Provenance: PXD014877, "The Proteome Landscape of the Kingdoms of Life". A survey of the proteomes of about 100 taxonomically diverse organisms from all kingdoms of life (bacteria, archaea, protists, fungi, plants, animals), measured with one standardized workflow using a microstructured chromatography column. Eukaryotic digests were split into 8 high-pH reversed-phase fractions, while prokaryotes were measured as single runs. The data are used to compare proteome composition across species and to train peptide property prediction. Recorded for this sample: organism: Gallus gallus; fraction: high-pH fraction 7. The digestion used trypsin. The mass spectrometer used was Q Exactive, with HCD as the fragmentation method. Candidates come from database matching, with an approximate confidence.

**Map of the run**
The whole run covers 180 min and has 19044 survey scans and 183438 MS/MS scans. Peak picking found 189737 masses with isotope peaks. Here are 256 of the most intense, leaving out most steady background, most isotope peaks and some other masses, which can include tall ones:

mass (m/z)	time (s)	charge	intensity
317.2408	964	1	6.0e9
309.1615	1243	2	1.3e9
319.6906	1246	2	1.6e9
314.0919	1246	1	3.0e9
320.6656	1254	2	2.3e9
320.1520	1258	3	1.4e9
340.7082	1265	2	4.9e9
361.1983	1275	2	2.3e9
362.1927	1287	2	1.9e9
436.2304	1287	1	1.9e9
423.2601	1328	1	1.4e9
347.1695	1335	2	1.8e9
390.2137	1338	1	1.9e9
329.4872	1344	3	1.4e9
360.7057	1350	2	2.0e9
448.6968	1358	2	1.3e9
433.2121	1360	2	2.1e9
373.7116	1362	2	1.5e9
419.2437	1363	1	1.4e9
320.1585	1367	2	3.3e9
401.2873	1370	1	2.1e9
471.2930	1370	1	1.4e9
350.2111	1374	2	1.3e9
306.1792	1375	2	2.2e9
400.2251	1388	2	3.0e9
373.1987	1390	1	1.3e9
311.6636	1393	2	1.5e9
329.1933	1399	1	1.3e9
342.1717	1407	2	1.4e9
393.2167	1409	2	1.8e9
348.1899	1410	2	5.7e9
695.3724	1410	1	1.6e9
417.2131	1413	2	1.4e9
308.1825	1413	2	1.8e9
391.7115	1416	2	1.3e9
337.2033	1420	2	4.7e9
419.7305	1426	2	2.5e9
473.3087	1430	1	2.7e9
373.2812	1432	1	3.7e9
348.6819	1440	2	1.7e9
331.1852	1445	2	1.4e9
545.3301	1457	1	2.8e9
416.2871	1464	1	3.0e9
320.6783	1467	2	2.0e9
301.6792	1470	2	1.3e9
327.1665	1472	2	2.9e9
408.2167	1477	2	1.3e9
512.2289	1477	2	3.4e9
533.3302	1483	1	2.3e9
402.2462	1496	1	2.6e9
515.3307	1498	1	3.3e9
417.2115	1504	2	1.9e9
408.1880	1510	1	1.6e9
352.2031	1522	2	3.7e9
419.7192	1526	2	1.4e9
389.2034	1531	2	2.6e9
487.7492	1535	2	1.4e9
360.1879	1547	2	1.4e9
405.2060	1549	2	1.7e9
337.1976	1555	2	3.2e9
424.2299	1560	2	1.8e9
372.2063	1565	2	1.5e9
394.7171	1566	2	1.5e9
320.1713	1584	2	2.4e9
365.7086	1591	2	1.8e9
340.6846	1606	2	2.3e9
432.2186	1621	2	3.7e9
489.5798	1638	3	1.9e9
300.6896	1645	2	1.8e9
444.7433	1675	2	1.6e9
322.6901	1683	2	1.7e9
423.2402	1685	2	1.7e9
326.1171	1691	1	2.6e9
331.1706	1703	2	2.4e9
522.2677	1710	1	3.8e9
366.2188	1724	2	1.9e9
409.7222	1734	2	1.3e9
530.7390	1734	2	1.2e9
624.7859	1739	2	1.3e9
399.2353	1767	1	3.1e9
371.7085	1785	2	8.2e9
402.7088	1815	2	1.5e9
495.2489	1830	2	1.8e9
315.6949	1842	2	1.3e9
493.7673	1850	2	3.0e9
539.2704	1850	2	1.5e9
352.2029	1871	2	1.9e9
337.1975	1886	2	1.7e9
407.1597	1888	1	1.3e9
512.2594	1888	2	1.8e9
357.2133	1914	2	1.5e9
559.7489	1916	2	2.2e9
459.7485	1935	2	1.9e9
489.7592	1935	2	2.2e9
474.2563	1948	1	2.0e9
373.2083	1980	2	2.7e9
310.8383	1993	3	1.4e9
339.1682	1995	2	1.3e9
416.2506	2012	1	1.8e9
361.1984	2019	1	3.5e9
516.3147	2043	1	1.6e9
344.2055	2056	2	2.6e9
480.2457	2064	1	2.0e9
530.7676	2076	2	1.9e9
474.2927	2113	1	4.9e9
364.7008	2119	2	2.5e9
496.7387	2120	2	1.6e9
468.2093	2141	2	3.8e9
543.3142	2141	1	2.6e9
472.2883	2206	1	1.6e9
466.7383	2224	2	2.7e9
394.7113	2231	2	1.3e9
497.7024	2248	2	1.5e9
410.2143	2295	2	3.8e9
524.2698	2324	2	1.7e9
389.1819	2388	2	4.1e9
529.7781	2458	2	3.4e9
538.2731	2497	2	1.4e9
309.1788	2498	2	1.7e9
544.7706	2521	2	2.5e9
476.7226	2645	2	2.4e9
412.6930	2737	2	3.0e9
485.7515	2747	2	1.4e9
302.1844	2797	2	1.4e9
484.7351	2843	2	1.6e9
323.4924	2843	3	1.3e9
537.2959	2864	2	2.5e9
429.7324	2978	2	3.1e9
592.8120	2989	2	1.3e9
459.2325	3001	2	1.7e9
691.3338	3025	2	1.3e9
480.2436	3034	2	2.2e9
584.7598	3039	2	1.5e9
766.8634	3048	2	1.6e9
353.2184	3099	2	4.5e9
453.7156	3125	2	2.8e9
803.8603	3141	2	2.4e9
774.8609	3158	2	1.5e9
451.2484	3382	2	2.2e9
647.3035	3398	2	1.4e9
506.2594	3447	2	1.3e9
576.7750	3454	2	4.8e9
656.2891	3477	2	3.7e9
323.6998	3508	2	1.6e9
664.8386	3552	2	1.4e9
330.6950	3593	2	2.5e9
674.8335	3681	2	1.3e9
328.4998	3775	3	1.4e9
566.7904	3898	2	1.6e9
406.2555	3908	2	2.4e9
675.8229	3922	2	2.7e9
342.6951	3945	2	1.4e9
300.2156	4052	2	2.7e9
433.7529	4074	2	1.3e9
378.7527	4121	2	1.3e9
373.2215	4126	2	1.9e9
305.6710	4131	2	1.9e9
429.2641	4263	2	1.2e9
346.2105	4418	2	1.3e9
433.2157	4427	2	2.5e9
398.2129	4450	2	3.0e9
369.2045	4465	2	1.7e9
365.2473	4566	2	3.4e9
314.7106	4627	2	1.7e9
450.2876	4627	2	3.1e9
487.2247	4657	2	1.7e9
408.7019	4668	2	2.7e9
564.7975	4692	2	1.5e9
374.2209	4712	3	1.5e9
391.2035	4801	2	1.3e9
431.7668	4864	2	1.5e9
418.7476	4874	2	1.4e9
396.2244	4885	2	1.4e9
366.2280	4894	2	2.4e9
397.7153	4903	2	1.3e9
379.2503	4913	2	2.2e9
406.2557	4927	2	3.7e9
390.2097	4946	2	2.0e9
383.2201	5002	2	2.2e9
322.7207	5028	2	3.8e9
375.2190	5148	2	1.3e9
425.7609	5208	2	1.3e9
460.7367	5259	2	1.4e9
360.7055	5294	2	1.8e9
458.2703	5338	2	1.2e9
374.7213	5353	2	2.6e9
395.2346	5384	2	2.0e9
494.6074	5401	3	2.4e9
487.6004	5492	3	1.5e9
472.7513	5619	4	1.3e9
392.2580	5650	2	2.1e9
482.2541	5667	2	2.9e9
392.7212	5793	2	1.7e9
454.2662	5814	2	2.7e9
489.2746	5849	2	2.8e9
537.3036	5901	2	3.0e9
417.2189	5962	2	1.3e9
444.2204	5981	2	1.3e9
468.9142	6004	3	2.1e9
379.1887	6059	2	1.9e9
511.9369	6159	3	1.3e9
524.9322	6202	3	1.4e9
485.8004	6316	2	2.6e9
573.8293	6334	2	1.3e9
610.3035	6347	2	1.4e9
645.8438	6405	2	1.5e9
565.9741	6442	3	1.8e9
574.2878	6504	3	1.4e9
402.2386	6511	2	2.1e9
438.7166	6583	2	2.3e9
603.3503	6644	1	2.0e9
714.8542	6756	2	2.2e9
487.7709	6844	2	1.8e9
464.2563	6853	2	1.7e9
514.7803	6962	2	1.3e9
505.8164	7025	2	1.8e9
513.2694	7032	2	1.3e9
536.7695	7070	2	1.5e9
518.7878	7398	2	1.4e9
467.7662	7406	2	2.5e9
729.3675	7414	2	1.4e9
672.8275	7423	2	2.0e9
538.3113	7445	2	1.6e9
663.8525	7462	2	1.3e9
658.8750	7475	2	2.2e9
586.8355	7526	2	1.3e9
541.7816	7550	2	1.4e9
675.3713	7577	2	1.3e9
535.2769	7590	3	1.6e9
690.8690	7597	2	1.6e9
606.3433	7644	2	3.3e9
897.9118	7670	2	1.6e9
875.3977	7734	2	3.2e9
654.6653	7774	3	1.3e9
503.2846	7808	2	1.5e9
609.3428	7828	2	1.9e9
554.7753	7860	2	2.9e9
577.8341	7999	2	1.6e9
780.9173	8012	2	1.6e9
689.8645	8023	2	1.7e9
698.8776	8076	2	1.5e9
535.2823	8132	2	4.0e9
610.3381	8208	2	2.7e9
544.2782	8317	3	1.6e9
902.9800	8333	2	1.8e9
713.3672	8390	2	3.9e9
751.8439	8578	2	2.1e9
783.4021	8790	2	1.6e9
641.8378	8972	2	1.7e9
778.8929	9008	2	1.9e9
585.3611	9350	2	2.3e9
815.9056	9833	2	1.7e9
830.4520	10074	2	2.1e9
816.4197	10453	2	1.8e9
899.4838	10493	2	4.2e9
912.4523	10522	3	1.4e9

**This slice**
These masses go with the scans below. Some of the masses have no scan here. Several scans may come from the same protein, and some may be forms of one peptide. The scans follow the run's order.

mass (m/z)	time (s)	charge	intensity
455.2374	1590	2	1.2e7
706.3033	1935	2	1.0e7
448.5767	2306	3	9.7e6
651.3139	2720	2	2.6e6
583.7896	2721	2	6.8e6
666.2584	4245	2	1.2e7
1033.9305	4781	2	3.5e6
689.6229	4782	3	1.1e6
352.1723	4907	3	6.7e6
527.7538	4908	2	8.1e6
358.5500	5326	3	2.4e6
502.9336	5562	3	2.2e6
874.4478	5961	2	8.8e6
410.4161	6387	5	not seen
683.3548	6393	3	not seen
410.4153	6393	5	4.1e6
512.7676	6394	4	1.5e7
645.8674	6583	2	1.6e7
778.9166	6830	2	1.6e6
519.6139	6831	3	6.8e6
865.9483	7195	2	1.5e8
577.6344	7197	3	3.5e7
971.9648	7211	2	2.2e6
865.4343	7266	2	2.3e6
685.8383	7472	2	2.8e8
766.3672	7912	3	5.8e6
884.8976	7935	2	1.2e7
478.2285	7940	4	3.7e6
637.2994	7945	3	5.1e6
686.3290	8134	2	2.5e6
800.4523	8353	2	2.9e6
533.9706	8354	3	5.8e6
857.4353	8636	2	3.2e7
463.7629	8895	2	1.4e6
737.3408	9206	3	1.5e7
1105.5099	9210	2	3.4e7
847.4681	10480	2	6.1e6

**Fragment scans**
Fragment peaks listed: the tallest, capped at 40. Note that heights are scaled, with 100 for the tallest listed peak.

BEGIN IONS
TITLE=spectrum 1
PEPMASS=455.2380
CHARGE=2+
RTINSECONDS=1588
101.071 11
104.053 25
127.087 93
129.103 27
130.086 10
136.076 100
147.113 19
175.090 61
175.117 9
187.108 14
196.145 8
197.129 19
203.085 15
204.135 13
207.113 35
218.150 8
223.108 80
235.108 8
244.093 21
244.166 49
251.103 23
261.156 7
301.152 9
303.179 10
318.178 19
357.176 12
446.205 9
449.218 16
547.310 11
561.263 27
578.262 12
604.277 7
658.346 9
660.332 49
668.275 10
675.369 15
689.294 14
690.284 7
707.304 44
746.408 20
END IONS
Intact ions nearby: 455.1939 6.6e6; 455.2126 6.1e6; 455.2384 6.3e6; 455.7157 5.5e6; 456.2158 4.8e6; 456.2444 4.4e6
Suggested sequence: YAQTEVAK, fairly high, 90%
From: Mitochondrial import receptor subunit TOM70 (TOMM70, F1NNH9)
Peak annotations:
| m/z | ion |
|---|---|
| 101.07 | Q immonium |
| 129.10 | y(1)-H2O |
| 130.09 | y(1)-NH3 |
| 136.08 | Y immonium |
| 147.11 | y(1) |
| 207.11 | a(2) |
| 218.15 | y(2) |
| 235.11 | b(2) |
| 301.15 | int AQT |
| 446.21 | b(4)-H2O |
| 547.31 | y(5) |
| 658.35 | y(6)-NH3 |
| 675.37 | y(6) |
| 746.41 | y(7) |

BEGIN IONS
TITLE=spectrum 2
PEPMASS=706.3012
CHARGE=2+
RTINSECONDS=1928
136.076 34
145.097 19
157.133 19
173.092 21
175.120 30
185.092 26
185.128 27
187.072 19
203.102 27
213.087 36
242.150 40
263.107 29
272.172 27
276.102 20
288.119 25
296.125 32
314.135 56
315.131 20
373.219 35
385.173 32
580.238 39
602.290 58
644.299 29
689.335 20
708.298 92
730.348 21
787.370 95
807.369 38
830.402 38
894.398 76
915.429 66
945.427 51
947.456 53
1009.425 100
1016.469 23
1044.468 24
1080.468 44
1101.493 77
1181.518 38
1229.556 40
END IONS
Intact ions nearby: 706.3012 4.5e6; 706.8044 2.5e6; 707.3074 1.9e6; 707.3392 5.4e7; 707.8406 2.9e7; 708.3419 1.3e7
Suggested sequence: ETTADSVQEM[Oxidation]ER, high, 99%
From: Guanine deaminase (GDA, A0A8V0YVA5)
Peak annotations:
| m/z | ion |
|---|---|
| 175.12 | y(1) |
| 203.10 | a(2) |
| 213.09 | b(2)-H2O |
| 288.12 | int TAD |
| 314.14 | b(3)-H2O |
| 385.17 | b(4)-H2O |
| 580.24 | y(4) |
| 644.30 | y(5)-CH4SO |
| 708.30 | y(5) |
| 807.37 | y(6) |
| 830.40 | y(7)-CH4SO |
| 894.40 | y(7) |
| 945.43 | y(8)-CH4SO |
| 1009.43 | y(8) |
| 1016.47 | y(9)-CH4SO |
| 1080.47 | y(9) |
| 1181.52 | y(10) |

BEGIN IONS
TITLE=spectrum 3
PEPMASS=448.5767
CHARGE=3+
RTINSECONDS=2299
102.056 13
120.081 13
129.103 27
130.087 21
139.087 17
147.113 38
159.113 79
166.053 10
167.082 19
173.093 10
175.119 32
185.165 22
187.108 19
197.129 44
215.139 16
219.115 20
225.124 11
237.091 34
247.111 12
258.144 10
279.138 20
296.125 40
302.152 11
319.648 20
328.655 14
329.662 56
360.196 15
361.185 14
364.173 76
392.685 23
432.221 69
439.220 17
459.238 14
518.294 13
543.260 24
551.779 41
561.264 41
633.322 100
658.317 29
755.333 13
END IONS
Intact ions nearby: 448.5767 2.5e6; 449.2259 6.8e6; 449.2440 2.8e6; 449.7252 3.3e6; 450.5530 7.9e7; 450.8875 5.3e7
Suggested sequence: IVENEK[Carbamidomethyl]INAEK, very low, 15% or IVENEK[Carbamidomethyl]LNAEK, very low, 15%
Leucine and isoleucine cannot be told apart here.
From: Protein dpy-30 homolog (DPY30, Q9C005, Homo sapiens), if the peptide is right
Peak annotations, taking the likeliest candidate:
| m/z | ion |
|---|---|
| 102.06 | E immonium |
| 129.10 | y(1)-H2O |
| 130.09 | y(1)-NH3 |
| 147.11 | y(1) |
| 185.17 | a(2) |
| 258.14 | y(2)-H2O |
| 439.22 | b(4)-NH3 |

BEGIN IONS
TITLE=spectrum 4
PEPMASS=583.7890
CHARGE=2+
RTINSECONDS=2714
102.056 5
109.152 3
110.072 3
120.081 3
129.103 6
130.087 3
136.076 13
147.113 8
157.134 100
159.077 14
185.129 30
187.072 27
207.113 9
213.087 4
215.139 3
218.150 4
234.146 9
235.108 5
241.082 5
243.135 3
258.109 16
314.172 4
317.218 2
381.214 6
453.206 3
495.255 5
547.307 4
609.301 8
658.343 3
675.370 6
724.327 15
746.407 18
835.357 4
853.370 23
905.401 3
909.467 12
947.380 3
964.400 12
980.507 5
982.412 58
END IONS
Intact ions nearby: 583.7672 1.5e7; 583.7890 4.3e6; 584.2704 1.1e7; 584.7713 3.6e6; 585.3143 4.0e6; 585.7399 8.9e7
Relative to scan 1, the neutral mass is about 257.10 Da heavier. Shared peaks include that scan's y(1), y(2), y(5), y(6) and y(7).
Suggested sequence: DAAYAQTEVAK, high, 99%
From: Mitochondrial import receptor subunit TOM70 (TOMM70, F1NNH9)
Peak annotations:
| m/z | ion |
|---|---|
| 102.06 | E immonium |
| 129.10 | y(1)-H2O |
| 130.09 | y(1)-NH3 |
| 136.08 | Y immonium |
| 147.11 | y(1) |
| 159.08 | a(2) |
| 187.07 | b(2) |
| 218.15 | y(2) |
| 258.11 | b(3) |
| 317.22 | y(3) |
| 547.31 | y(5) |
| 658.34 | y(6)-NH3 |
| 675.37 | y(6) |
| 746.41 | y(7) |
| 909.47 | y(8) |
| 980.51 | y(9) |

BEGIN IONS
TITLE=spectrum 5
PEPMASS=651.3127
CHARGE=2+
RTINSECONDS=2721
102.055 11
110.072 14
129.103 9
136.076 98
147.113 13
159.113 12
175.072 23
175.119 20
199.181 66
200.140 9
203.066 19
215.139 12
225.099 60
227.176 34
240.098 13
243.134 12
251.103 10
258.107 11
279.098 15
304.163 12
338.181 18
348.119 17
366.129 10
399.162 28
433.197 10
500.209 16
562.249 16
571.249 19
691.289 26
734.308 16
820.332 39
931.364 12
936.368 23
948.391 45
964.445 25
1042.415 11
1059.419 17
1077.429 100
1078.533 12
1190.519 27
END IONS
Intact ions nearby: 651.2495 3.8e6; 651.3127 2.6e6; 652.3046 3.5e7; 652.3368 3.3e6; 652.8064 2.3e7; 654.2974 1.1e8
Suggested sequence: SHISETEEELK, low, 55%
From: Guanine deaminase (GDA, A0A8V0YVA5), if the peptide is right
Peak annotations:
| m/z | ion |
|---|---|
| 102.06 | E immonium |
| 110.07 | H immonium |
| 129.10 | y(1)-H2O |
| 147.11 | y(1) |
| 225.10 | b(2) |
| 338.18 | b(3) |
| 964.45 | y(8) |
| 1042.42 | b(9) |

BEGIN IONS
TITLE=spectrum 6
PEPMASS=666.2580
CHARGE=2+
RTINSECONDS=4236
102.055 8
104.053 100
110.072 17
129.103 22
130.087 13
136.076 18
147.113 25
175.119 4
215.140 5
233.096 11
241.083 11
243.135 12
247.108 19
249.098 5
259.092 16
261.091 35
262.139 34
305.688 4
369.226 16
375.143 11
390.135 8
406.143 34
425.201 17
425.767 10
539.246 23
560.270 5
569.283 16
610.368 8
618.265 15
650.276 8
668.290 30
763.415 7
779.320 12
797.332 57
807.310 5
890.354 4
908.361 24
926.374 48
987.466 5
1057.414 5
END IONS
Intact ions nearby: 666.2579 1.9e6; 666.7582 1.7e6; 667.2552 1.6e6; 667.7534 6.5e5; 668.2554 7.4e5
Suggested sequence: [Gln->pyro-Glu]-QYMEEENYDK, high, 99%
From: Mitochondrial import receptor subunit TOM70 (TOMM70, F1NNH9)
Peak annotations:
| m/z | ion |
|---|---|
| 102.06 | E immonium |
| 104.05 | M immonium |
| 129.10 | y(1)-H2O |
| 130.09 | y(1)-NH3 |
| 136.08 | Y immonium |
| 147.11 | y(1) |
| 233.10 | int ME-CO |
| 241.08 | int EE-H2O |
| 247.11 | a(2) |
| 259.09 | int EE |
| 261.09 | int ME |
| 262.14 | y(2) |
| 390.14 | int MEE |
| 406.14 | b(3) |
| 425.20 | y(3) |
| 539.25 | y(4) |
| 650.28 | y(5)-H2O |
| 668.29 | y(5) |
| 779.32 | y(6)-H2O |
| 797.33 | y(6) |
| 908.36 | y(7)-H2O |
| 926.37 | y(7) |
| 1057.41 | y(8) |

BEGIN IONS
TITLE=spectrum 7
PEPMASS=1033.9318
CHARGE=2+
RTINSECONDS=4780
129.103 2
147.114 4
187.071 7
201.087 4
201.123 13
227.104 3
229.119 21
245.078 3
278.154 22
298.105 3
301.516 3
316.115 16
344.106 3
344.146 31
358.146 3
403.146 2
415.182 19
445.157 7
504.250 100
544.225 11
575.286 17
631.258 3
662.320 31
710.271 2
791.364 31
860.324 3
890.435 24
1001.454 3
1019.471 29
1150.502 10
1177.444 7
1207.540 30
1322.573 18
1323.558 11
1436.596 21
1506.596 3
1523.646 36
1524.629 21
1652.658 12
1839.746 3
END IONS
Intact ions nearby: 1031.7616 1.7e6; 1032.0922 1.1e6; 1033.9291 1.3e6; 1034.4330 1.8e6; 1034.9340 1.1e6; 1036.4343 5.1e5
Suggested sequence: VEDAESNDGMEVESAPEMK, high, 99%
From: Non-SMC condensin II complex subunit G2 (NCAPG2, A0A8V0ZVW2)
Peak annotations:
| m/z | ion |
|---|---|
| 129.10 | y(1)-H2O |
| 147.11 | y(1) |
| 187.07 | int DA |
| 201.09 | int AE |
| 201.12 | a(2) |
| 227.10 | int PE |
| 229.12 | b(2) |
| 245.08 | int ED |
| 278.15 | y(2) |
| 298.11 | int EDA-H2O |
| 316.12 | int EDA |
| 344.15 | b(3) |
| 358.15 | int PEM |
| 403.15 | int DAES |
| 415.18 | b(4) |
| 445.16 | int EDAE |
| 504.25 | y(4) |
| 544.23 | b(5) |
| 575.29 | y(5) |
| 631.26 | b(6) |
| 662.32 | y(6) |
| 791.36 | y(7) |
| 860.32 | b(8) |
| 890.44 | y(8) |
| 1001.45 | y(9)-H2O |
| 1019.47 | y(9) |
| 1150.50 | y(10) |
| 1177.44 | b(11) |
| 1207.54 | y(11) |
| 1322.57 | y(12) |
| 1436.60 | y(13) |
| 1506.60 | y(14)-NH3 |
| 1523.65 | y(14) |
| 1652.66 | y(15) |

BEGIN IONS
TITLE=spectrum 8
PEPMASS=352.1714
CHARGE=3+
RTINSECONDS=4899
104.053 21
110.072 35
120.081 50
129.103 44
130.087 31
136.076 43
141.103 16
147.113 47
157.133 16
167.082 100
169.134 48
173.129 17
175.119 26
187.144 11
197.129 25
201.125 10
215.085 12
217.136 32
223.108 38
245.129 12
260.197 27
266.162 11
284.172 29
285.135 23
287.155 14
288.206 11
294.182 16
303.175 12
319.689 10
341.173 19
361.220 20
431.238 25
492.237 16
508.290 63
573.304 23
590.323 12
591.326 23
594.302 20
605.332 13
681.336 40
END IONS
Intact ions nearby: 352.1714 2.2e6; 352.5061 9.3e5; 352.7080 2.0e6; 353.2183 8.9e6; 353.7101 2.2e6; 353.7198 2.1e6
Suggested sequence: EMLSYFHK, high, 99%
From: Non-SMC condensin II complex subunit G2 (NCAPG2, A0A8V0ZVW2)
Peak annotations:
| m/z | ion |
|---|---|
| 104.05 | M immonium |
| 110.07 | H immonium |
| 120.08 | F immonium |
| 129.10 | y(1)-H2O |
| 130.09 | y(1)-NH3 |
| 136.08 | Y immonium |
| 147.11 | y(1) |
| 266.16 | y(2)-H2O |
| 284.17 | y(2) |
| 341.17 | y(5)++ |
| 431.24 | y(3) |
| 594.30 | y(4) |
| 681.34 | y(5) |

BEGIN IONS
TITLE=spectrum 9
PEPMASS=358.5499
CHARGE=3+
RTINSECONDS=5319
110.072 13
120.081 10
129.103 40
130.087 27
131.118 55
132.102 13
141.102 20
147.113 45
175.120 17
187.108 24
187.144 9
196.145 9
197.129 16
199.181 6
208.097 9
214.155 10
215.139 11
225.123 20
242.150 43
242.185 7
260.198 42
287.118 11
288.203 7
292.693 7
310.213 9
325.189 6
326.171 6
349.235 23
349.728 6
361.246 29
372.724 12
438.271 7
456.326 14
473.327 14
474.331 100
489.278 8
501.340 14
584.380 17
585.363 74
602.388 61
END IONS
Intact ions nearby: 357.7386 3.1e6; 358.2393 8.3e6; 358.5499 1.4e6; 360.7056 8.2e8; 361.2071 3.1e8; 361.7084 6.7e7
Suggested sequence: KYGLK[Carbamidomethyl]PPTL, very low, 30%
From: Mitochondrial import receptor subunit TOM70 (TOMM70, F1NNH9), if the peptide is right
Peak annotations:
| m/z | ion |
|---|---|
| 132.10 | y(1) |
| 215.14 | y(2)-H2O |
| 372.72 | b(6)++ |

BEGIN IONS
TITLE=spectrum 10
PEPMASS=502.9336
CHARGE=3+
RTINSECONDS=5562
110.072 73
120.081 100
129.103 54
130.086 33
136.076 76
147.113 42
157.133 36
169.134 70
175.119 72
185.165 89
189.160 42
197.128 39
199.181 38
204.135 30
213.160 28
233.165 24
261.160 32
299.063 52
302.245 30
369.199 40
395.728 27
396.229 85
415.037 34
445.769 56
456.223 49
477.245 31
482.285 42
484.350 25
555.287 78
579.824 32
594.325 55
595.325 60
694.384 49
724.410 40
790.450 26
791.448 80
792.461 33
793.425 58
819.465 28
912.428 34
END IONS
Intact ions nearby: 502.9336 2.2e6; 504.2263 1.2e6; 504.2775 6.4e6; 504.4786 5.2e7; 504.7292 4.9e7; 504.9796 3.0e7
Suggested sequence: SRPDVPMEILHGR, high, 99%
From: Guanine deaminase (GDA, A0A8V0YVA5)
Peak annotations:
| m/z | ion |
|---|---|
| 110.07 | H immonium |
| 175.12 | y(1) |
| 369.20 | y(3) |
| 456.22 | b(4) |
| 482.29 | y(4) |
| 555.29 | b(5) |
| 724.41 | y(6) |
| 912.43 | b(8) |

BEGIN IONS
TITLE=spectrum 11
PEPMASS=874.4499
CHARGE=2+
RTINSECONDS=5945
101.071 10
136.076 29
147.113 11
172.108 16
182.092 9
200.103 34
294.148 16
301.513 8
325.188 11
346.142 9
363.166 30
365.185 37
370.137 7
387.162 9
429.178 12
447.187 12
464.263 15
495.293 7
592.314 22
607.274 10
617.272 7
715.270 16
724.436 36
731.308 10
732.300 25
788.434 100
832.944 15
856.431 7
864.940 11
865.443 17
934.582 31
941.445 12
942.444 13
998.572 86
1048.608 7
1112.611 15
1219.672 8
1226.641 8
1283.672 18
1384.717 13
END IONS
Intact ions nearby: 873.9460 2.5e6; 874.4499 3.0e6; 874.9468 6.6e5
Suggested sequence: QAYTGNNPLPVQVAM[Oxidation]K as its M+1 isotope, high, 99%
From: Mitochondrial import receptor subunit TOM70 (TOMM70, F1NNH9)
Peak annotations:
| m/z | ion |
|---|---|
| 101.07 | a(1) |
| 136.08 | Y immonium |
| 147.11 | y(1) |
| 172.11 | a(2) |
| 182.09 | b(2)-H2O |
| 200.10 | b(2) |
| 294.15 | y(2) |
| 325.19 | int NPL |
| 346.14 | b(3)-NH3 |
| 363.17 | b(3) |
| 365.19 | y(3) |
| 387.16 | int TGNN |
| 447.19 | b(4)-NH3 |
| 495.29 | int PVQVA |
| 592.31 | y(5) |
| 617.27 | b(6)-H2O |
| 724.44 | y(7)-CH4SO |
| 731.31 | b(7)-H2O |
| 732.30 | b(7)-NH3 |
| 788.43 | y(7) |
| 864.94 | prec-H2O++ |
| 865.44 | prec-NH3++ |
| 941.45 | b(9)-H2O |
| 942.44 | b(9)-NH3 |
| 998.57 | y(9) |
| 1048.61 | y(10)-CH4SO |
| 1112.61 | y(10) |
| 1219.67 | y(12)-CH4SO |
| 1226.64 | y(11) |
| 1283.67 | y(12) |
| 1384.72 | y(13) |

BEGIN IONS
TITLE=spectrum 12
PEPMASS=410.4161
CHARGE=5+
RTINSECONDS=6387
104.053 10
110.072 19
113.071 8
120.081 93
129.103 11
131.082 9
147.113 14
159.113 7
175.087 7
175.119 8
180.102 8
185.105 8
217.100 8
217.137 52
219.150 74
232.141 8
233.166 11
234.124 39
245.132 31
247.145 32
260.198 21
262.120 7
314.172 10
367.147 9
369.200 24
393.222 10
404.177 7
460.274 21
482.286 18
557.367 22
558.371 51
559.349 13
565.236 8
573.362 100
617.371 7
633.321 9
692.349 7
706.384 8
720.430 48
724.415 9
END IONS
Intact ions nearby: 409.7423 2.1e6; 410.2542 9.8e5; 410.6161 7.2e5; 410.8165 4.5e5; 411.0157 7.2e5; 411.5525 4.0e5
Compared with scan 10, this peptide measures about 541.27 Da heavier. Shared peaks include scan 10's y(1), y(3), y(4) and y(6).
Suggested sequence: GTFVHSRPDVPMEILHGR, fairly high, 90%
From: Guanine deaminase (GDA, A0A8V0YVA5)
Peak annotations:
| m/z | ion |
|---|---|
| 104.05 | M immonium |
| 110.07 | H immonium |
| 120.08 | F immonium |
| 131.08 | a(2) |
| 175.12 | y(1) |
| 185.11 | y(3)++ |
| 232.14 | y(2) |
| 369.20 | y(3) |
| 482.29 | y(4) |
| 724.42 | y(6) |

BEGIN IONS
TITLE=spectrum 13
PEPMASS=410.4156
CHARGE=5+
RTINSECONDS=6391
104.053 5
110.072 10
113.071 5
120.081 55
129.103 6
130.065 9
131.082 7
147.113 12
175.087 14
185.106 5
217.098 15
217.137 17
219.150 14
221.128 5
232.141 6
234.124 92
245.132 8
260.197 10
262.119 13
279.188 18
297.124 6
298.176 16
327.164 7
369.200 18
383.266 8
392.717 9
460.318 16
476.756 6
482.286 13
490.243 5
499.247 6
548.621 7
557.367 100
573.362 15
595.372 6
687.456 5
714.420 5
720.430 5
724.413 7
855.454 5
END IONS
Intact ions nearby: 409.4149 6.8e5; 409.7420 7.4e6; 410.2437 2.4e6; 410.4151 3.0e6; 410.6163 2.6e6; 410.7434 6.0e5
The same precursor as scan 12 and at about the same time. Shared peaks include that scan's y(2), y(3), y(3)++, y(4) and y(6).
Suggested sequence: GTFVHSRPDVPMEILHGR, high, 99%
From: Guanine deaminase (GDA, A0A8V0YVA5)
Peak annotations:
| m/z | ion |
|---|---|
| 104.05 | M immonium |
| 110.07 | H immonium |
| 120.08 | F immonium |
| 131.08 | a(2) |
| 185.11 | y(3)++ |
| 232.14 | y(2) |
| 369.20 | y(3) |
| 476.76 | y(8)++ |
| 482.29 | y(4) |
| 490.24 | b(9)-H2O++ |
| 499.25 | b(9)++ |
| 548.62 | y(14)+++ |
| 595.37 | y(5) |
| 724.41 | y(6) |
| 855.45 | y(7) |

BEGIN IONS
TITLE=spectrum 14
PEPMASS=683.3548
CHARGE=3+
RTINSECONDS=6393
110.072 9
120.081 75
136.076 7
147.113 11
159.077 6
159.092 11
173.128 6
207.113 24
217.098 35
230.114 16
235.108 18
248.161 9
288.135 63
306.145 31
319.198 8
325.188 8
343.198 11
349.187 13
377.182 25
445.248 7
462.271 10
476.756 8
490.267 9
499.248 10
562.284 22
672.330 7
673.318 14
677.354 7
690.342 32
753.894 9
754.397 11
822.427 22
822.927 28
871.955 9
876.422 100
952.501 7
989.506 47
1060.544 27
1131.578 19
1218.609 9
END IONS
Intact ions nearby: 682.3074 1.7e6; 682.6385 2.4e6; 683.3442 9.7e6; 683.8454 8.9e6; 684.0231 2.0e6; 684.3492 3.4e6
Suggested sequence: GTFVHSRPDVPMEILHGR, fairly high, 90%
From: Guanine deaminase (GDA, A0A8V0YVA5)
Peak annotations:
| m/z | ion |
|---|---|
| 110.07 | H immonium |
| 120.08 | F immonium |
| 159.08 | b(2) |
| 288.14 | b(3)-H2O |
| 306.15 | b(3) |
| 476.76 | y(8)++ |
| 499.25 | b(9)++ |
| 677.35 | prec-H2O+++ |
| 753.89 | y(13)++ |
| 754.40 | y(13)++ M+1 |
| 822.43 | y(14)++ |
| 822.93 | y(14)++ M+1 |
| 871.96 | y(15)++ |
| 952.50 | y(8) |

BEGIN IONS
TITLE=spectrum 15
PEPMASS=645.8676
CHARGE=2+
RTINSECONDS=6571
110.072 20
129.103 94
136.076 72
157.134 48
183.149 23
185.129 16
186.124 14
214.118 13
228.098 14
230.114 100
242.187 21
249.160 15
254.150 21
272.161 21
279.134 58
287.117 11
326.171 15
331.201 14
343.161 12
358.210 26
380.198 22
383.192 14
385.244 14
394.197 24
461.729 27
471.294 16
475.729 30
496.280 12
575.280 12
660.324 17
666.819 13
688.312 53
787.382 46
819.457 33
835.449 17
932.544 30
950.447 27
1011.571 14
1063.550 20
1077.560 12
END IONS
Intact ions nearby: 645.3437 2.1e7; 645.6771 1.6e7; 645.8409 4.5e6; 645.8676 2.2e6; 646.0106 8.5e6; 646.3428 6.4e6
Suggested sequence: STGILGVSQITSK, low, 60%
From: Non-SMC condensin II complex subunit G2 (NCAPG2, A0A8V0ZVW2), if the peptide is right
Peak annotations:
| m/z | ion |
|---|---|
| 129.10 | y(1)-H2O |
| 228.10 | b(3)-H2O |
| 819.46 | y(8) |
| 932.54 | y(9) |

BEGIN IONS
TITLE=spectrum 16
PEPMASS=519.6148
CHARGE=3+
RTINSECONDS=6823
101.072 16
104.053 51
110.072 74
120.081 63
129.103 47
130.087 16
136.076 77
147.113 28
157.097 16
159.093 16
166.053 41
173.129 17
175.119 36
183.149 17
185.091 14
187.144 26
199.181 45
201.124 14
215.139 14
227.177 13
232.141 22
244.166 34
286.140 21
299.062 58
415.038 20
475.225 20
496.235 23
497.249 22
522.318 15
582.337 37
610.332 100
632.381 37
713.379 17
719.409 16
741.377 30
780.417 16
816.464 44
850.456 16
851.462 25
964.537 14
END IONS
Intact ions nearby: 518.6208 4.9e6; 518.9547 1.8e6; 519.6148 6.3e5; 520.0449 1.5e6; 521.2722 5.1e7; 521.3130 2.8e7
Suggested sequence: NREPLMPSPQFIK, fairly high, 95%
From: Mitochondrial import receptor subunit TOM70 (TOMM70, F1NNH9)
Peak annotations:
| m/z | ion |
|---|---|
| 101.07 | Q immonium |
| 104.05 | M immonium |
| 120.08 | F immonium |
| 129.10 | y(1)-H2O |
| 130.09 | y(1)-NH3 |
| 147.11 | y(1) |
| 497.25 | b(4) |
| 582.34 | a(5) |
| 610.33 | b(5) |
| 632.38 | y(5) |
| 713.38 | y(12)-NH3++ |
| 719.41 | y(6) |
| 741.38 | b(6) |
| 816.46 | y(7) |

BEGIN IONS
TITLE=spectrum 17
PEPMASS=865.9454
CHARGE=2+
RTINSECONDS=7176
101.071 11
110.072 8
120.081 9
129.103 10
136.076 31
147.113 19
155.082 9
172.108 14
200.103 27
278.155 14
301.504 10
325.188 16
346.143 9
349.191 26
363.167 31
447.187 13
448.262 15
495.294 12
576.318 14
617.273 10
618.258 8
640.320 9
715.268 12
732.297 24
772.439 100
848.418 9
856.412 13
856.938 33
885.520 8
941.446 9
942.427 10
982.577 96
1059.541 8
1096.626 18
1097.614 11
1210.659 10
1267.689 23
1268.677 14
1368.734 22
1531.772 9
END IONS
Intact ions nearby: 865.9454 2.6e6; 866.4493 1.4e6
Suggested sequence: QAYTGNNPLPVQVAMK, high, 99%
From: Mitochondrial import receptor subunit TOM70 (TOMM70, F1NNH9)
Peak annotations:
| m/z | ion |
|---|---|
| 101.07 | a(1) |
| 129.10 | y(1)-H2O |
| 136.08 | Y immonium |
| 147.11 | y(1) |
| 172.11 | a(2) |
| 200.10 | b(2) |
| 278.16 | y(2) |
| 325.19 | int NPL |
| 346.14 | b(3)-NH3 |
| 349.19 | y(3) |
| 363.17 | b(3) |
| 447.19 | b(4)-NH3 |
| 448.26 | y(4) |
| 495.29 | int PVQVA |
| 576.32 | y(5) |
| 617.27 | b(6)-H2O |
| 618.26 | b(6)-NH3 |
| 732.30 | b(7)-NH3 |
| 772.44 | y(7) |
| 856.94 | prec-H2O++ |
| 885.52 | y(8) |
| 941.45 | b(9)-H2O |
| 942.43 | b(9)-NH3 |
| 982.58 | y(9) |
| 1096.63 | y(10) |
| 1210.66 | y(11) |
| 1267.69 | y(12) |
| 1368.73 | y(13) |

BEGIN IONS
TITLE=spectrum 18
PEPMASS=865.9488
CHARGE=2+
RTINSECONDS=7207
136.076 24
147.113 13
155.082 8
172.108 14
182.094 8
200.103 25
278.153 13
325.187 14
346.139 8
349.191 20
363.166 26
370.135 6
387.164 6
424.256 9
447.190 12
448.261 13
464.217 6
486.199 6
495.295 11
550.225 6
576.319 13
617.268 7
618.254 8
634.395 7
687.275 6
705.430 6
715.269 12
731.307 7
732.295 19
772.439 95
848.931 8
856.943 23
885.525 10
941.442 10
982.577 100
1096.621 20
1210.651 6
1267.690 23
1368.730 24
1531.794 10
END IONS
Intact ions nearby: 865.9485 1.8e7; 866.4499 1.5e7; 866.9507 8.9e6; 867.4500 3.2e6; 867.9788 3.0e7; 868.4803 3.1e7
The same precursor as scan 17. The peaks in common include that scan's y(4), y(5), y(7), y(8), y(9), y(10), y(12) and y(13).
Suggested sequence: QAYTGNNPLPVQVAMK, high, 99%
From: Mitochondrial import receptor subunit TOM70 (TOMM70, F1NNH9)
Peak annotations:
| m/z | ion |
|---|---|
| 136.08 | Y immonium |
| 147.11 | y(1) |
| 172.11 | a(2) |
| 182.09 | b(2)-H2O |
| 200.10 | b(2) |
| 278.15 | y(2) |
| 325.19 | int NPL |
| 346.14 | b(3)-NH3 |
| 349.19 | y(3) |
| 363.17 | b(3) |
| 387.16 | int TGNN |
| 424.26 | int PVQV |
| 447.19 | b(4)-NH3 |
| 448.26 | y(4) |
| 464.22 | b(4) |
| 495.30 | int PVQVA |
| 576.32 | y(5) |
| 617.27 | b(6)-H2O |
| 618.25 | b(6)-NH3 |
| 634.40 | int PLPVQV |
| 731.31 | b(7)-H2O |
| 732.30 | b(7)-NH3 |
| 772.44 | y(7) |
| 856.94 | prec-H2O++ |
| 885.53 | y(8) |
| 941.44 | b(9)-H2O |
| 982.58 | y(9) |
| 1096.62 | y(10) |
| 1267.69 | y(12) |
| 1368.73 | y(13) |
| 1531.79 | y(14) |

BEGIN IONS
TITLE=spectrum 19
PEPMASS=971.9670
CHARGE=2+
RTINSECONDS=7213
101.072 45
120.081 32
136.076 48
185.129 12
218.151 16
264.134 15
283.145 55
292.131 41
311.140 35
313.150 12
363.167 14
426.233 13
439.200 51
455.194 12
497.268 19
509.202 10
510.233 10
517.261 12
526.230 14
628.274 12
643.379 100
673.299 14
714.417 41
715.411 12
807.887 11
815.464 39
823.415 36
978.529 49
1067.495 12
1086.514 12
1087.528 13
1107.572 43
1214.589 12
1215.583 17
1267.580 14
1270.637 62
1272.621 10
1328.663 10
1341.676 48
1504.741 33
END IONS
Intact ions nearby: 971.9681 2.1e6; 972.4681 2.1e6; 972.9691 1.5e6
Suggested sequence: FYQYAYEYTAPTNIAK, high, 99%
From: Non-SMC condensin II complex subunit G2 (NCAPG2, A0A8V0ZVW2)
Peak annotations:
| m/z | ion |
|---|---|
| 101.07 | Q immonium |
| 120.08 | F immonium |
| 136.08 | Y immonium |
| 185.13 | int IA |
| 218.15 | y(2) |
| 264.13 | int YQ-CO |
| 283.15 | a(2) |
| 292.13 | int YQ |
| 311.14 | b(2) |
| 313.15 | int PTN |
| 363.17 | int QYA |
| 426.23 | int PTNI |
| 439.20 | b(3) |
| 455.19 | int YQY |
| 526.23 | int YQYA |
| 643.38 | y(6) |
| 673.30 | b(5) |
| 714.42 | y(7) |
| 815.46 | y(8) |
| 978.53 | y(9) |
| 1107.57 | y(10) |
| 1270.64 | y(11) |
| 1341.68 | y(12) |
| 1504.74 | y(13) |

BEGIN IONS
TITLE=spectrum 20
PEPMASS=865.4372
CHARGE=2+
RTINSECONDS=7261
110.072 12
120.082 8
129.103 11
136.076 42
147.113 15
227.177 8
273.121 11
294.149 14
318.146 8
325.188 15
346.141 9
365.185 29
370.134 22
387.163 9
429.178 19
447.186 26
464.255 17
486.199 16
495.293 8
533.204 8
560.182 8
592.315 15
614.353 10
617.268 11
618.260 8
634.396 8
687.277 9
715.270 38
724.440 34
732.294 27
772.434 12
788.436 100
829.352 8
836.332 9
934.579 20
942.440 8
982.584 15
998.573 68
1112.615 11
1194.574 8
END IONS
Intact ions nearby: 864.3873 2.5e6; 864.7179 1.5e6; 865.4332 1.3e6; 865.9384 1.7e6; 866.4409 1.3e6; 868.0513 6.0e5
Suggested sequence: [Gln->pyro-Glu]-QAYTGNNPLPVQVAM[Oxidation]K, fairly high, 90%
From: Mitochondrial import receptor subunit TOM70 (TOMM70, F1NNH9)
Peak annotations:
| m/z | ion |
|---|---|
| 129.10 | y(1)-H2O |
| 136.08 | Y immonium |
| 147.11 | y(1) |
| 273.12 | int TGN |
| 294.15 | y(2) |
| 318.15 | a(3) |
| 325.19 | int NPL |
| 346.14 | b(3) |
| 365.19 | y(3) |
| 387.16 | int TGNN |
| 429.18 | b(4)-H2O |
| 447.19 | b(4) |
| 464.26 | y(4) |
| 486.20 | b(5)-H2O |
| 495.29 | int PVQVA |
| 592.32 | y(5) |
| 618.26 | b(6) |
| 634.40 | int PLPVQV |
| 715.27 | b(7)-NH3 |
| 724.44 | y(7)-CH4SO |
| 732.29 | b(7) |
| 788.44 | y(7) |
| 829.35 | b(8) |
| 934.58 | y(9)-CH4SO |
| 942.44 | b(9) |
| 998.57 | y(9) |
| 1112.62 | y(10) |

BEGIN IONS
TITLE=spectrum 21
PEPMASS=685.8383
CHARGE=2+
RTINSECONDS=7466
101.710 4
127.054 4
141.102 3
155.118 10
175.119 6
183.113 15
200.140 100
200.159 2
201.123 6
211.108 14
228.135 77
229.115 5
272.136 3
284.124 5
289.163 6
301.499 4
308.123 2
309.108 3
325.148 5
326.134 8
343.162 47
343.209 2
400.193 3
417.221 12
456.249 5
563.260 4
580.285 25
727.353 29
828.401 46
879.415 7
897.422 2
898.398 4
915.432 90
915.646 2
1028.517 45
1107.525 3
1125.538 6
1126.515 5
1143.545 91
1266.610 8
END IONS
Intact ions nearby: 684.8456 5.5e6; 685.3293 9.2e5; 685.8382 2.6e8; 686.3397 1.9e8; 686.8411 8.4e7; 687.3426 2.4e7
Suggested sequence: NLDLSTFYQNR, high, 99%
From: Mitochondrial import receptor subunit TOM70 (TOMM70, F1NNH9)
Peak annotations:
| m/z | ion |
|---|---|
| 175.12 | y(1) |
| 183.11 | int LS-H2O |
| 200.14 | a(2) |
| 201.12 | int LS |
| 211.11 | b(2)-NH3 |
| 228.14 | b(2) |
| 272.14 | y(2)-NH3 |
| 289.16 | y(2) |
| 325.15 | b(3)-H2O |
| 326.13 | b(3)-NH3 |
| 343.16 | b(3) |
| 400.19 | y(3)-NH3 |
| 417.22 | y(3) |
| 456.25 | b(4) |
| 563.26 | y(4)-NH3 |
| 580.29 | y(4) |
| 727.35 | y(5) |
| 828.40 | y(6) |
| 897.42 | y(7)-H2O |
| 898.40 | y(7)-NH3 |
| 915.43 | y(7) |
| 1028.52 | y(8) |
| 1125.54 | y(9)-H2O |
| 1126.52 | y(9)-NH3 |
| 1143.55 | y(9) |

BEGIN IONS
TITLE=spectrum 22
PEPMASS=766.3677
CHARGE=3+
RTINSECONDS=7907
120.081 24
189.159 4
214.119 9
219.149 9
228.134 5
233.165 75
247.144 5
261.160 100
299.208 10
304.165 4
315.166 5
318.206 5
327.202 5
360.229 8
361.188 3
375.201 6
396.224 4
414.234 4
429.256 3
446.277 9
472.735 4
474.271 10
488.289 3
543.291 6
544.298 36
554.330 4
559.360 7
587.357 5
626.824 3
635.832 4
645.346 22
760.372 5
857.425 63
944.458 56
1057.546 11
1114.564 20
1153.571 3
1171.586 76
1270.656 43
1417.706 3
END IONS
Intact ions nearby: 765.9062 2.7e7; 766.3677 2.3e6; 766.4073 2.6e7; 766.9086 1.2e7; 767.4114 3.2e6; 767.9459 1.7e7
Suggested sequence: unassigned

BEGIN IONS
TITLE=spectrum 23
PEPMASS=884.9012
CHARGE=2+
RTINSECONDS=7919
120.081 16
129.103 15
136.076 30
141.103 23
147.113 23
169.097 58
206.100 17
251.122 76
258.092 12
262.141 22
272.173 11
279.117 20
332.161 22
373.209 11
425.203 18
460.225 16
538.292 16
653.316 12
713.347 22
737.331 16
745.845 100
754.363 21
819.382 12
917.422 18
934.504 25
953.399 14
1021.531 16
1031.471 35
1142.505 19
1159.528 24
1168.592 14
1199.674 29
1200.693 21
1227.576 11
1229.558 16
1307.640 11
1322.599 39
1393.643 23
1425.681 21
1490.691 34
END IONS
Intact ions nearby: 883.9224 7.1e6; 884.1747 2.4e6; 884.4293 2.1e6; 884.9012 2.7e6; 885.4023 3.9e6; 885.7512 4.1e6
Suggested sequence: MFPAYQNYTDLYDK, high, 99%
From: Guanine deaminase (GDA, A0A8V0YVA5)
Peak annotations:
| m/z | ion |
|---|---|
| 120.08 | F immonium |
| 129.10 | y(1)-H2O |
| 136.08 | Y immonium |
| 141.10 | int PA-CO |
| 147.11 | y(1) |
| 169.10 | int PA |
| 251.12 | a(2) |
| 262.14 | y(2) |
| 279.12 | b(2) |
| 332.16 | int PAY |
| 425.20 | y(3) |
| 538.29 | y(4) |
| 653.32 | y(5) |
| 737.33 | y(6)-NH3 |
| 745.85 | y(12)++ |
| 754.36 | y(6) |
| 819.38 | y(13)++ |
| 917.42 | y(7) |
| 1031.47 | y(8) |
| 1142.51 | y(9)-NH3 |
| 1159.53 | y(9) |
| 1322.60 | y(10) |
| 1393.64 | y(11) |
| 1490.69 | y(12) |

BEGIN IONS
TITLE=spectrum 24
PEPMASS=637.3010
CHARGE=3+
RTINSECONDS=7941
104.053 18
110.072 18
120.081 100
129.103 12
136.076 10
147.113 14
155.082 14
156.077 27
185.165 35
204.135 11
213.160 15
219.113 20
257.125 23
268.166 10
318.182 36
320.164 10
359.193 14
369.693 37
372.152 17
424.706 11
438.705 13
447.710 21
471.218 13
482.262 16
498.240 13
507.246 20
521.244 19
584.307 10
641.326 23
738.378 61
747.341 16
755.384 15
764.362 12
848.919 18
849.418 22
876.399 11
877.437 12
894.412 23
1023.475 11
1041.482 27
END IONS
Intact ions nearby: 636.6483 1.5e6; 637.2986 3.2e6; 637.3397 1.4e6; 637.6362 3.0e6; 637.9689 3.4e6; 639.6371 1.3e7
Suggested sequence: ELTHHEFFMPGLVDTH, high, 99%
From: Guanine deaminase (GDA, A0A8V0YVA5)
Peak annotations:
| m/z | ion |
|---|---|
| 104.05 | M immonium |
| 110.07 | H immonium |
| 120.08 | F immonium |
| 155.08 | int PG |
| 156.08 | y(1) |
| 185.17 | int LV-CO |
| 213.16 | int LV |
| 257.13 | y(2) |
| 268.17 | int PGL |
| 369.69 | y(7)++ |
| 372.15 | y(3) |
| 438.71 | b(7)-H2O++ |
| 447.71 | b(7)++ |
| 471.22 | y(4) |
| 482.26 | int PGLVD |
| 521.24 | b(8)++ |
| 584.31 | y(5) |
| 641.33 | y(6) |
| 738.38 | y(7) |
| 747.34 | b(6) |
| 876.40 | b(7)-H2O |
| 894.41 | b(7) |
| 1023.48 | b(8)-H2O |
| 1041.48 | b(8) |

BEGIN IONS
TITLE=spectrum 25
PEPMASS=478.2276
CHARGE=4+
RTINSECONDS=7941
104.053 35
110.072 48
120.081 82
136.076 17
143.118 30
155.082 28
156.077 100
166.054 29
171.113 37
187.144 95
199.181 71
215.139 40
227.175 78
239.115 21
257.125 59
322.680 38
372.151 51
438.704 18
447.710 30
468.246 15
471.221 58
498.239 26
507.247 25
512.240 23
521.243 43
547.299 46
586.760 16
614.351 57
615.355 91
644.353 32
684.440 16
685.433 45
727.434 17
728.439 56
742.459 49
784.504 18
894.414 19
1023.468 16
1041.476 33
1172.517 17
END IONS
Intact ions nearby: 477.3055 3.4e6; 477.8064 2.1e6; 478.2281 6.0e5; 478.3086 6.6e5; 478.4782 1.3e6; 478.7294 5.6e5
The same neutral mass as scan 24, in a different charge state and at about the same time. The peaks in common include scan 24's b(7), b(7)++, b(8), b(8)++, y(1), y(2), y(3) and y(4).
Suggested sequence: ELTHHEFFMPGLVDTH, fairly high, 90%
From: Guanine deaminase (GDA, A0A8V0YVA5)
Peak annotations:
| m/z | ion |
|---|---|
| 104.05 | M immonium |
| 110.07 | H immonium |
| 120.08 | F immonium |
| 143.12 | int GL-CO |
| 155.08 | int PG |
| 156.08 | y(1) |
| 171.11 | int GL |
| 215.14 | a(2) |
| 239.12 | y(2)-H2O |
| 257.13 | y(2) |
| 372.15 | y(3) |
| 438.70 | b(7)-H2O++ |
| 447.71 | b(7)++ |
| 471.22 | y(4) |
| 512.24 | b(8)-H2O++ |
| 521.24 | b(8)++ |
| 586.76 | b(9)++ |
| 894.41 | b(7) |
| 1023.47 | b(8)-H2O |
| 1041.48 | b(8) |
| 1172.52 | b(9) |

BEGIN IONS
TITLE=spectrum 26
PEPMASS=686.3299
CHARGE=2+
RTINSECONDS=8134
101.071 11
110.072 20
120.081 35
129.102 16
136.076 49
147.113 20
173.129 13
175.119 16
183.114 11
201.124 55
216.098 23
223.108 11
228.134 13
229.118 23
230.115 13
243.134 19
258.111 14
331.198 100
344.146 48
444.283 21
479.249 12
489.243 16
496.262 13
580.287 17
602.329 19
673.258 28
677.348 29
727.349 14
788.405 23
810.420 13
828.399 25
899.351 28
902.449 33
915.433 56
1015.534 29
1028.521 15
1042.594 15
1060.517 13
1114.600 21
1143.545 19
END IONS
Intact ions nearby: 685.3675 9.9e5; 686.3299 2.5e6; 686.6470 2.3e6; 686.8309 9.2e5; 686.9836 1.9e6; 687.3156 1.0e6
Compared with scan 21, the neutral mass is about 0.98 Da heavier. Recurring here: that scan's y(1), y(4), y(5), y(6), y(7), y(8) and y(9). Shifted by that mass: scan 21's b(2) to 229.12, b(3) to 344.15.
Suggested sequence: N[Deamidated]LDLSTFYQNR, high, 98%
From: Mitochondrial import receptor subunit TOM70 (TOMM70, F1NNH9)
Peak annotations:
| m/z | ion |
|---|---|
| 101.07 | Q immonium |
| 120.08 | F immonium |
| 136.08 | Y immonium |
| 175.12 | y(1) |
| 201.12 | a(2) |
| 229.12 | b(2) |
| 344.15 | b(3) |
| 580.29 | y(4) |
| 727.35 | y(5) |
| 828.40 | y(6) |
| 915.43 | y(7) |
| 1028.52 | y(8) |
| 1143.55 | y(9) |

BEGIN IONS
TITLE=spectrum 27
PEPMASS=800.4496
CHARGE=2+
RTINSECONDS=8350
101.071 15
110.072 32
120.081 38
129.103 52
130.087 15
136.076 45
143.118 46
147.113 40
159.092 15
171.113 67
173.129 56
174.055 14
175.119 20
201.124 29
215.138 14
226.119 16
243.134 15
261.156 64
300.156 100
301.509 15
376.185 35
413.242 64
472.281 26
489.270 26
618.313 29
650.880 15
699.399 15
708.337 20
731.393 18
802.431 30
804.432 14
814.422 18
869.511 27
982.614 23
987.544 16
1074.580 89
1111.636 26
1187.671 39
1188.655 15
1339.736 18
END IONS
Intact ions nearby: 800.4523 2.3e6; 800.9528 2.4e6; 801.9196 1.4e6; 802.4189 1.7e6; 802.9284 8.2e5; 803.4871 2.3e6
Suggested sequence: GLELISK[Carbamidomethyl]AIEIDNK, fairly high, 90%
From: Mitochondrial import receptor subunit TOM70 (TOMM70, F1NNH9)
Peak annotations:
| m/z | ion |
|---|---|
| 129.10 | y(1)-H2O |
| 130.09 | y(1)-NH3 |
| 143.12 | a(2) |
| 147.11 | y(1) |
| 171.11 | b(2) |
| 173.13 | int IS-CO |
| 201.12 | int IS |
| 215.14 | int LE-CO |
| 243.13 | int LE |
| 261.16 | y(2) |
| 300.16 | b(3) |
| 376.19 | y(3) |
| 413.24 | b(4) |
| 489.27 | y(4) |
| 618.31 | y(5) |
| 650.88 | y(11)++ |
| 731.39 | y(6) |
| 802.43 | y(7) |
| 869.51 | b(8) |
| 987.54 | y(8) |
| 1074.58 | y(9) |
| 1111.64 | b(10) |
| 1187.67 | y(10) |
| 1339.74 | b(12) |

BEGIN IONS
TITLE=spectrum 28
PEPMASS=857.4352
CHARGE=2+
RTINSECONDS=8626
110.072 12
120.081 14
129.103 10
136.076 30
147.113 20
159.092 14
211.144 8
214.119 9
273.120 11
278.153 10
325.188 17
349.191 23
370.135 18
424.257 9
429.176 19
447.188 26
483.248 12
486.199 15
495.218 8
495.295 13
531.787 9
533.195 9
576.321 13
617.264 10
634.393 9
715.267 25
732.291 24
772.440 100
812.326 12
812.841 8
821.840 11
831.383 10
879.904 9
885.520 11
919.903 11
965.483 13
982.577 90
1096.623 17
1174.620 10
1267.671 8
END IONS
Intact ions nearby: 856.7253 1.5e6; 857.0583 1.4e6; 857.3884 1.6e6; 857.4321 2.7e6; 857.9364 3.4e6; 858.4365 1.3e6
Relative to scan 20, the neutral mass is about 16.00 Da lighter. The peaks in common include that scan's b(4), b(7) and y(1). Moved by the same mass: that scan's y(2) to 278.15, y(3) to 349.19, y(5) to 576.32, y(7) to 772.44, y(9) to 982.58.
Suggested sequence: [Gln->pyro-Glu]-QAYTGNNPLPVQVAMK, high, 99%
From: Mitochondrial import receptor subunit TOM70 (TOMM70, F1NNH9)
Peak annotations:
| m/z | ion |
|---|---|
| 129.10 | y(1)-H2O |
| 136.08 | Y immonium |
| 147.11 | y(1) |
| 211.14 | int PL |
| 273.12 | int TGN |
| 278.15 | y(2) |
| 325.19 | int NPL |
| 349.19 | y(3) |
| 424.26 | int PVQV |
| 429.18 | b(4)-H2O |
| 447.19 | b(4) |
| 486.20 | b(5)-H2O |
| 495.30 | int PVQVA |
| 576.32 | y(5) |
| 634.39 | int PLPVQV |
| 715.27 | b(7)-NH3 |
| 732.29 | b(7) |
| 772.44 | y(7) |
| 812.33 | b(8)-NH3 |
| 885.52 | y(8) |
| 982.58 | y(9) |
| 1096.62 | y(10) |
| 1267.67 | y(12) |

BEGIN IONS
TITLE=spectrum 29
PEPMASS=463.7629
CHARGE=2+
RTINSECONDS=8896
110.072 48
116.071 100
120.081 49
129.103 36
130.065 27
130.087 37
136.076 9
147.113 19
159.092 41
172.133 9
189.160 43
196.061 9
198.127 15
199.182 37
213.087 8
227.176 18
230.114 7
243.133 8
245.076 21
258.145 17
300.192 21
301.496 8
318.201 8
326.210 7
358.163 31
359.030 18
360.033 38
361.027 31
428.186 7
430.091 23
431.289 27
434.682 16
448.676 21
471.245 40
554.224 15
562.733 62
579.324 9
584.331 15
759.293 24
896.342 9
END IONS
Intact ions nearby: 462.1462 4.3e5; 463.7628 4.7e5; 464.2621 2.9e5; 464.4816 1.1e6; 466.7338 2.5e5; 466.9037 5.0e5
Suggested sequence: ILDELLNP, fairly high, 85%
From: Non-SMC condensin II complex subunit G2 (NCAPG2, A0A8V0ZVW2)
Peak annotations:
| m/z | ion |
|---|---|
| 116.07 | y(1) |
| 199.18 | a(2) |
| 213.09 | y(2)-NH3 |
| 227.18 | b(2) |
| 230.11 | y(2) |
| 358.16 | int LDE |
| 471.25 | b(4) |
| 584.33 | b(5) |

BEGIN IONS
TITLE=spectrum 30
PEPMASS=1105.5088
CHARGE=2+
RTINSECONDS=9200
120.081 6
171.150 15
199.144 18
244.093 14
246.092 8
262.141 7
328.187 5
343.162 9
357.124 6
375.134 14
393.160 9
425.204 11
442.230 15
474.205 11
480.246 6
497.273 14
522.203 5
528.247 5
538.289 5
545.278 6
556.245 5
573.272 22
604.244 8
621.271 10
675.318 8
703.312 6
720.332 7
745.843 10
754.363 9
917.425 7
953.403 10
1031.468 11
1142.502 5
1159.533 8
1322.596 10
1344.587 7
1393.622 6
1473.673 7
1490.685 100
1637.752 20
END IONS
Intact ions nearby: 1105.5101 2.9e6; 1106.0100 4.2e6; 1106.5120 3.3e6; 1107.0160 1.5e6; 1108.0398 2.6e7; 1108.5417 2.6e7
Relative to scan 23, the neutral mass is about 441.22 Da heavier. Shared peaks include scan 23's y(6), y(7), y(8), y(9), y(10), y(11), y(12) and y(12)++. Moved by the same mass: scan 23's b(2) to 720.33 (b(6) here).
Suggested sequence: VVENMFPAYQNYTDLYDK, high, 99%
From: Guanine deaminase (GDA, A0A8V0YVA5)
Peak annotations:
| m/z | ion |
|---|---|
| 120.08 | F immonium |
| 171.15 | a(2) |
| 199.14 | b(2) |
| 244.09 | int EN |
| 246.09 | int NM |
| 262.14 | y(2) |
| 328.19 | b(3) |
| 343.16 | int VEN |
| 357.12 | int ENM-H2O |
| 375.13 | int ENM |
| 393.16 | int NMF |
| 425.20 | y(3) |
| 442.23 | b(4) |
| 474.21 | int VENM |
| 522.20 | int ENMF |
| 538.29 | y(4) |
| 545.28 | a(5) |
| 556.25 | b(5)-NH3 |
| 573.27 | b(5) |
| 703.31 | b(6)-NH3 |
| 720.33 | b(6) |
| 745.84 | y(12)++ |
| 754.36 | y(6) |
| 917.43 | y(7) |
| 1031.47 | y(8) |
| 1142.50 | y(9)-NH3 |
| 1159.53 | y(9) |
| 1322.60 | y(10) |
| 1393.62 | y(11) |
| 1490.69 | y(12) |
| 1637.75 | y(13) |

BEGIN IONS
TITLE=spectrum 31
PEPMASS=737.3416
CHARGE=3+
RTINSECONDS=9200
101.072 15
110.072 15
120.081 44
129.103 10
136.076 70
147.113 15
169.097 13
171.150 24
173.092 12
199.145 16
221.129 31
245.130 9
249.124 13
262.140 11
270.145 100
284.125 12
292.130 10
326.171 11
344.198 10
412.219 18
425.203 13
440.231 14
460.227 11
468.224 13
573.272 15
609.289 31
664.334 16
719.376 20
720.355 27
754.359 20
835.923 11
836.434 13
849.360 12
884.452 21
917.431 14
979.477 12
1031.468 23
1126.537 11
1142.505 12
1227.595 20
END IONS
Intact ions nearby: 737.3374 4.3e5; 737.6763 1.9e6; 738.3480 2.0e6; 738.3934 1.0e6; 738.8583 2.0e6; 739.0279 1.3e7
Same neutral mass as scan 30, at another charge and at about the same time. Shared peaks include that scan's b(2), b(5), y(2), y(3), y(6), y(7) and y(8).
Suggested sequence: VVENMFPAYQNYTDLYDK, fairly high, 90%
From: Guanine deaminase (GDA, A0A8V0YVA5)
Peak annotations:
| m/z | ion |
|---|---|
| 101.07 | Q immonium |
| 120.08 | F immonium |
| 129.10 | y(1)-H2O |
| 136.08 | Y immonium |
| 147.11 | y(1) |
| 171.15 | a(2) |
| 199.15 | b(2) |
| 262.14 | y(2) |
| 425.20 | y(3) |
| 573.27 | b(5) |
| 754.36 | y(6) |
| 917.43 | y(7) |
| 1031.47 | y(8) |
| 1142.51 | y(9)-NH3 |

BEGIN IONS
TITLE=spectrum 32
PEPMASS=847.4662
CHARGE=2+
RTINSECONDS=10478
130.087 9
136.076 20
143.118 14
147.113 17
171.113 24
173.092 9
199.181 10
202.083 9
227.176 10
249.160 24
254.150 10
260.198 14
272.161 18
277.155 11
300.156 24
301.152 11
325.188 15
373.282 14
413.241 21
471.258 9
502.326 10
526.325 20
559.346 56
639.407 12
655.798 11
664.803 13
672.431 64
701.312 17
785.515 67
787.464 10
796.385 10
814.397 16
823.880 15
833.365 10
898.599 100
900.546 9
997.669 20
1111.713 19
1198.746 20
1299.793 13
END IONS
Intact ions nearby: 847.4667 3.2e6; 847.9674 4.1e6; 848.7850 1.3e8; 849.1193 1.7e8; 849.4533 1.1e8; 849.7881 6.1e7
Suggested sequence: IYTDTSLLLADIIDK, medium, 70%
From: Guanine deaminase (GDA, A0A8V0YVA5), if the peptide is right
Peak annotations:
| m/z | ion |
|---|---|
| 130.09 | y(1)-NH3 |
| 136.08 | Y immonium |
| 147.11 | y(1) |
| 249.16 | a(2) |
| 277.16 | b(2) |
| 787.46 | y(7) |
| 900.55 | y(8) |

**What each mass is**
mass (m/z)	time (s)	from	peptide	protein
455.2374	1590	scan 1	YAQTEVAK	TOMM70
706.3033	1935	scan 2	ETTADSVQEM[Oxidation]ER	GDA
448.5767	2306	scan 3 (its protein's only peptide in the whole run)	IVENEK[Carbamidomethyl]INAEK (only a guess)	DPY30, if the peptide is right (rests on one peptide)
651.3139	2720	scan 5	SHISETEEELK (uncertain)	GDA, if the peptide is right
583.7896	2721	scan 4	DAAYAQTEVAK	TOMM70
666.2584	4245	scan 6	[Gln->pyro-Glu]-QYMEEENYDK	TOMM70
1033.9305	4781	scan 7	VEDAESNDGMEVESAPEMK	NCAPG2
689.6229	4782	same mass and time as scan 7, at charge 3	VEDAESNDGMEVESAPEMK	NCAPG2
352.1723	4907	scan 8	EMLSYFHK	NCAPG2
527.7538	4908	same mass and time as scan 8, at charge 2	EMLSYFHK	NCAPG2
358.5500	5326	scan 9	KYGLK[Carbamidomethyl]PPTL (only a guess)	TOMM70, if the peptide is right
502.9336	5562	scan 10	SRPDVPMEILHGR	GDA
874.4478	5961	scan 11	QAYTGNNPLPVQVAM[Oxidation]K as its M+1 isotope	TOMM70
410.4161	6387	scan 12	GTFVHSRPDVPMEILHGR	GDA
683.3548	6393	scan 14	GTFVHSRPDVPMEILHGR	GDA
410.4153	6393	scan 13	GTFVHSRPDVPMEILHGR	GDA
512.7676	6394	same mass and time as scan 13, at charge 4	GTFVHSRPDVPMEILHGR	GDA
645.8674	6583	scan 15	STGILGVSQITSK (uncertain)	NCAPG2, if the peptide is right
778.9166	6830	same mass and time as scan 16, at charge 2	NREPLMPSPQFIK	TOMM70
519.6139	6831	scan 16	NREPLMPSPQFIK	TOMM70
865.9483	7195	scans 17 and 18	QAYTGNNPLPVQVAMK	TOMM70
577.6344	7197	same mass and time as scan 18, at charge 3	QAYTGNNPLPVQVAMK	TOMM70
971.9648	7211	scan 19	FYQYAYEYTAPTNIAK	NCAPG2
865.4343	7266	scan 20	[Gln->pyro-Glu]-QAYTGNNPLPVQVAM[Oxidation]K	TOMM70
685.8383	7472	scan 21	NLDLSTFYQNR	TOMM70
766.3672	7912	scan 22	unknown	-
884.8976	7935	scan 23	MFPAYQNYTDLYDK	GDA
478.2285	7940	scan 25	ELTHHEFFMPGLVDTH	GDA
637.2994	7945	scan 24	ELTHHEFFMPGLVDTH	GDA
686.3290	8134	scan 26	N[Deamidated]LDLSTFYQNR	TOMM70
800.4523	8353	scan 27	GLELISK[Carbamidomethyl]AIEIDNK	TOMM70
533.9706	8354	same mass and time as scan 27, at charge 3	GLELISK[Carbamidomethyl]AIEIDNK	TOMM70
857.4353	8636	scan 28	[Gln->pyro-Glu]-QAYTGNNPLPVQVAMK	TOMM70
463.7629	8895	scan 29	ILDELLNP	NCAPG2
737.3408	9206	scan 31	VVENMFPAYQNYTDLYDK	GDA
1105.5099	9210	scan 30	VVENMFPAYQNYTDLYDK	GDA
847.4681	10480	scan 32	IYTDTSLLLADIIDK (uncertain)	GDA, if the peptide is right

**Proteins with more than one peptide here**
- Scans 1, 4, 6, 11, 16, 17, 18, 20, 21, 26, 27 and 28: 7 peptides of Mitochondrial import receptor subunit TOM70 (TOMM70, F1NNH9). These scans cover residues 124-134, 221-233, 278-287, 423-438, 505-518 and 564-574 of its 583 residues. Scan 9 may belong here too.
- Scans 2, 10, 12, 13, 14, 23, 24, 25, 30 and 31: 6 peptides of Guanine deaminase (GDA, A0A8V0YVA5). These scans cover residues 15-32, 93-108, 208-219 and 276-293 of its 508 residues. Scans 5 and 32 may belong here too.
- Scans 7, 8, 19 and 29: 4 peptides of Non-SMC condensin II complex subunit G2 (NCAPG2, A0A8V0ZVW2). These scans cover residues 118-136, 355-362, 601-616 and 1183-1190 of its 1190 residues. Scan 15 may belong here too.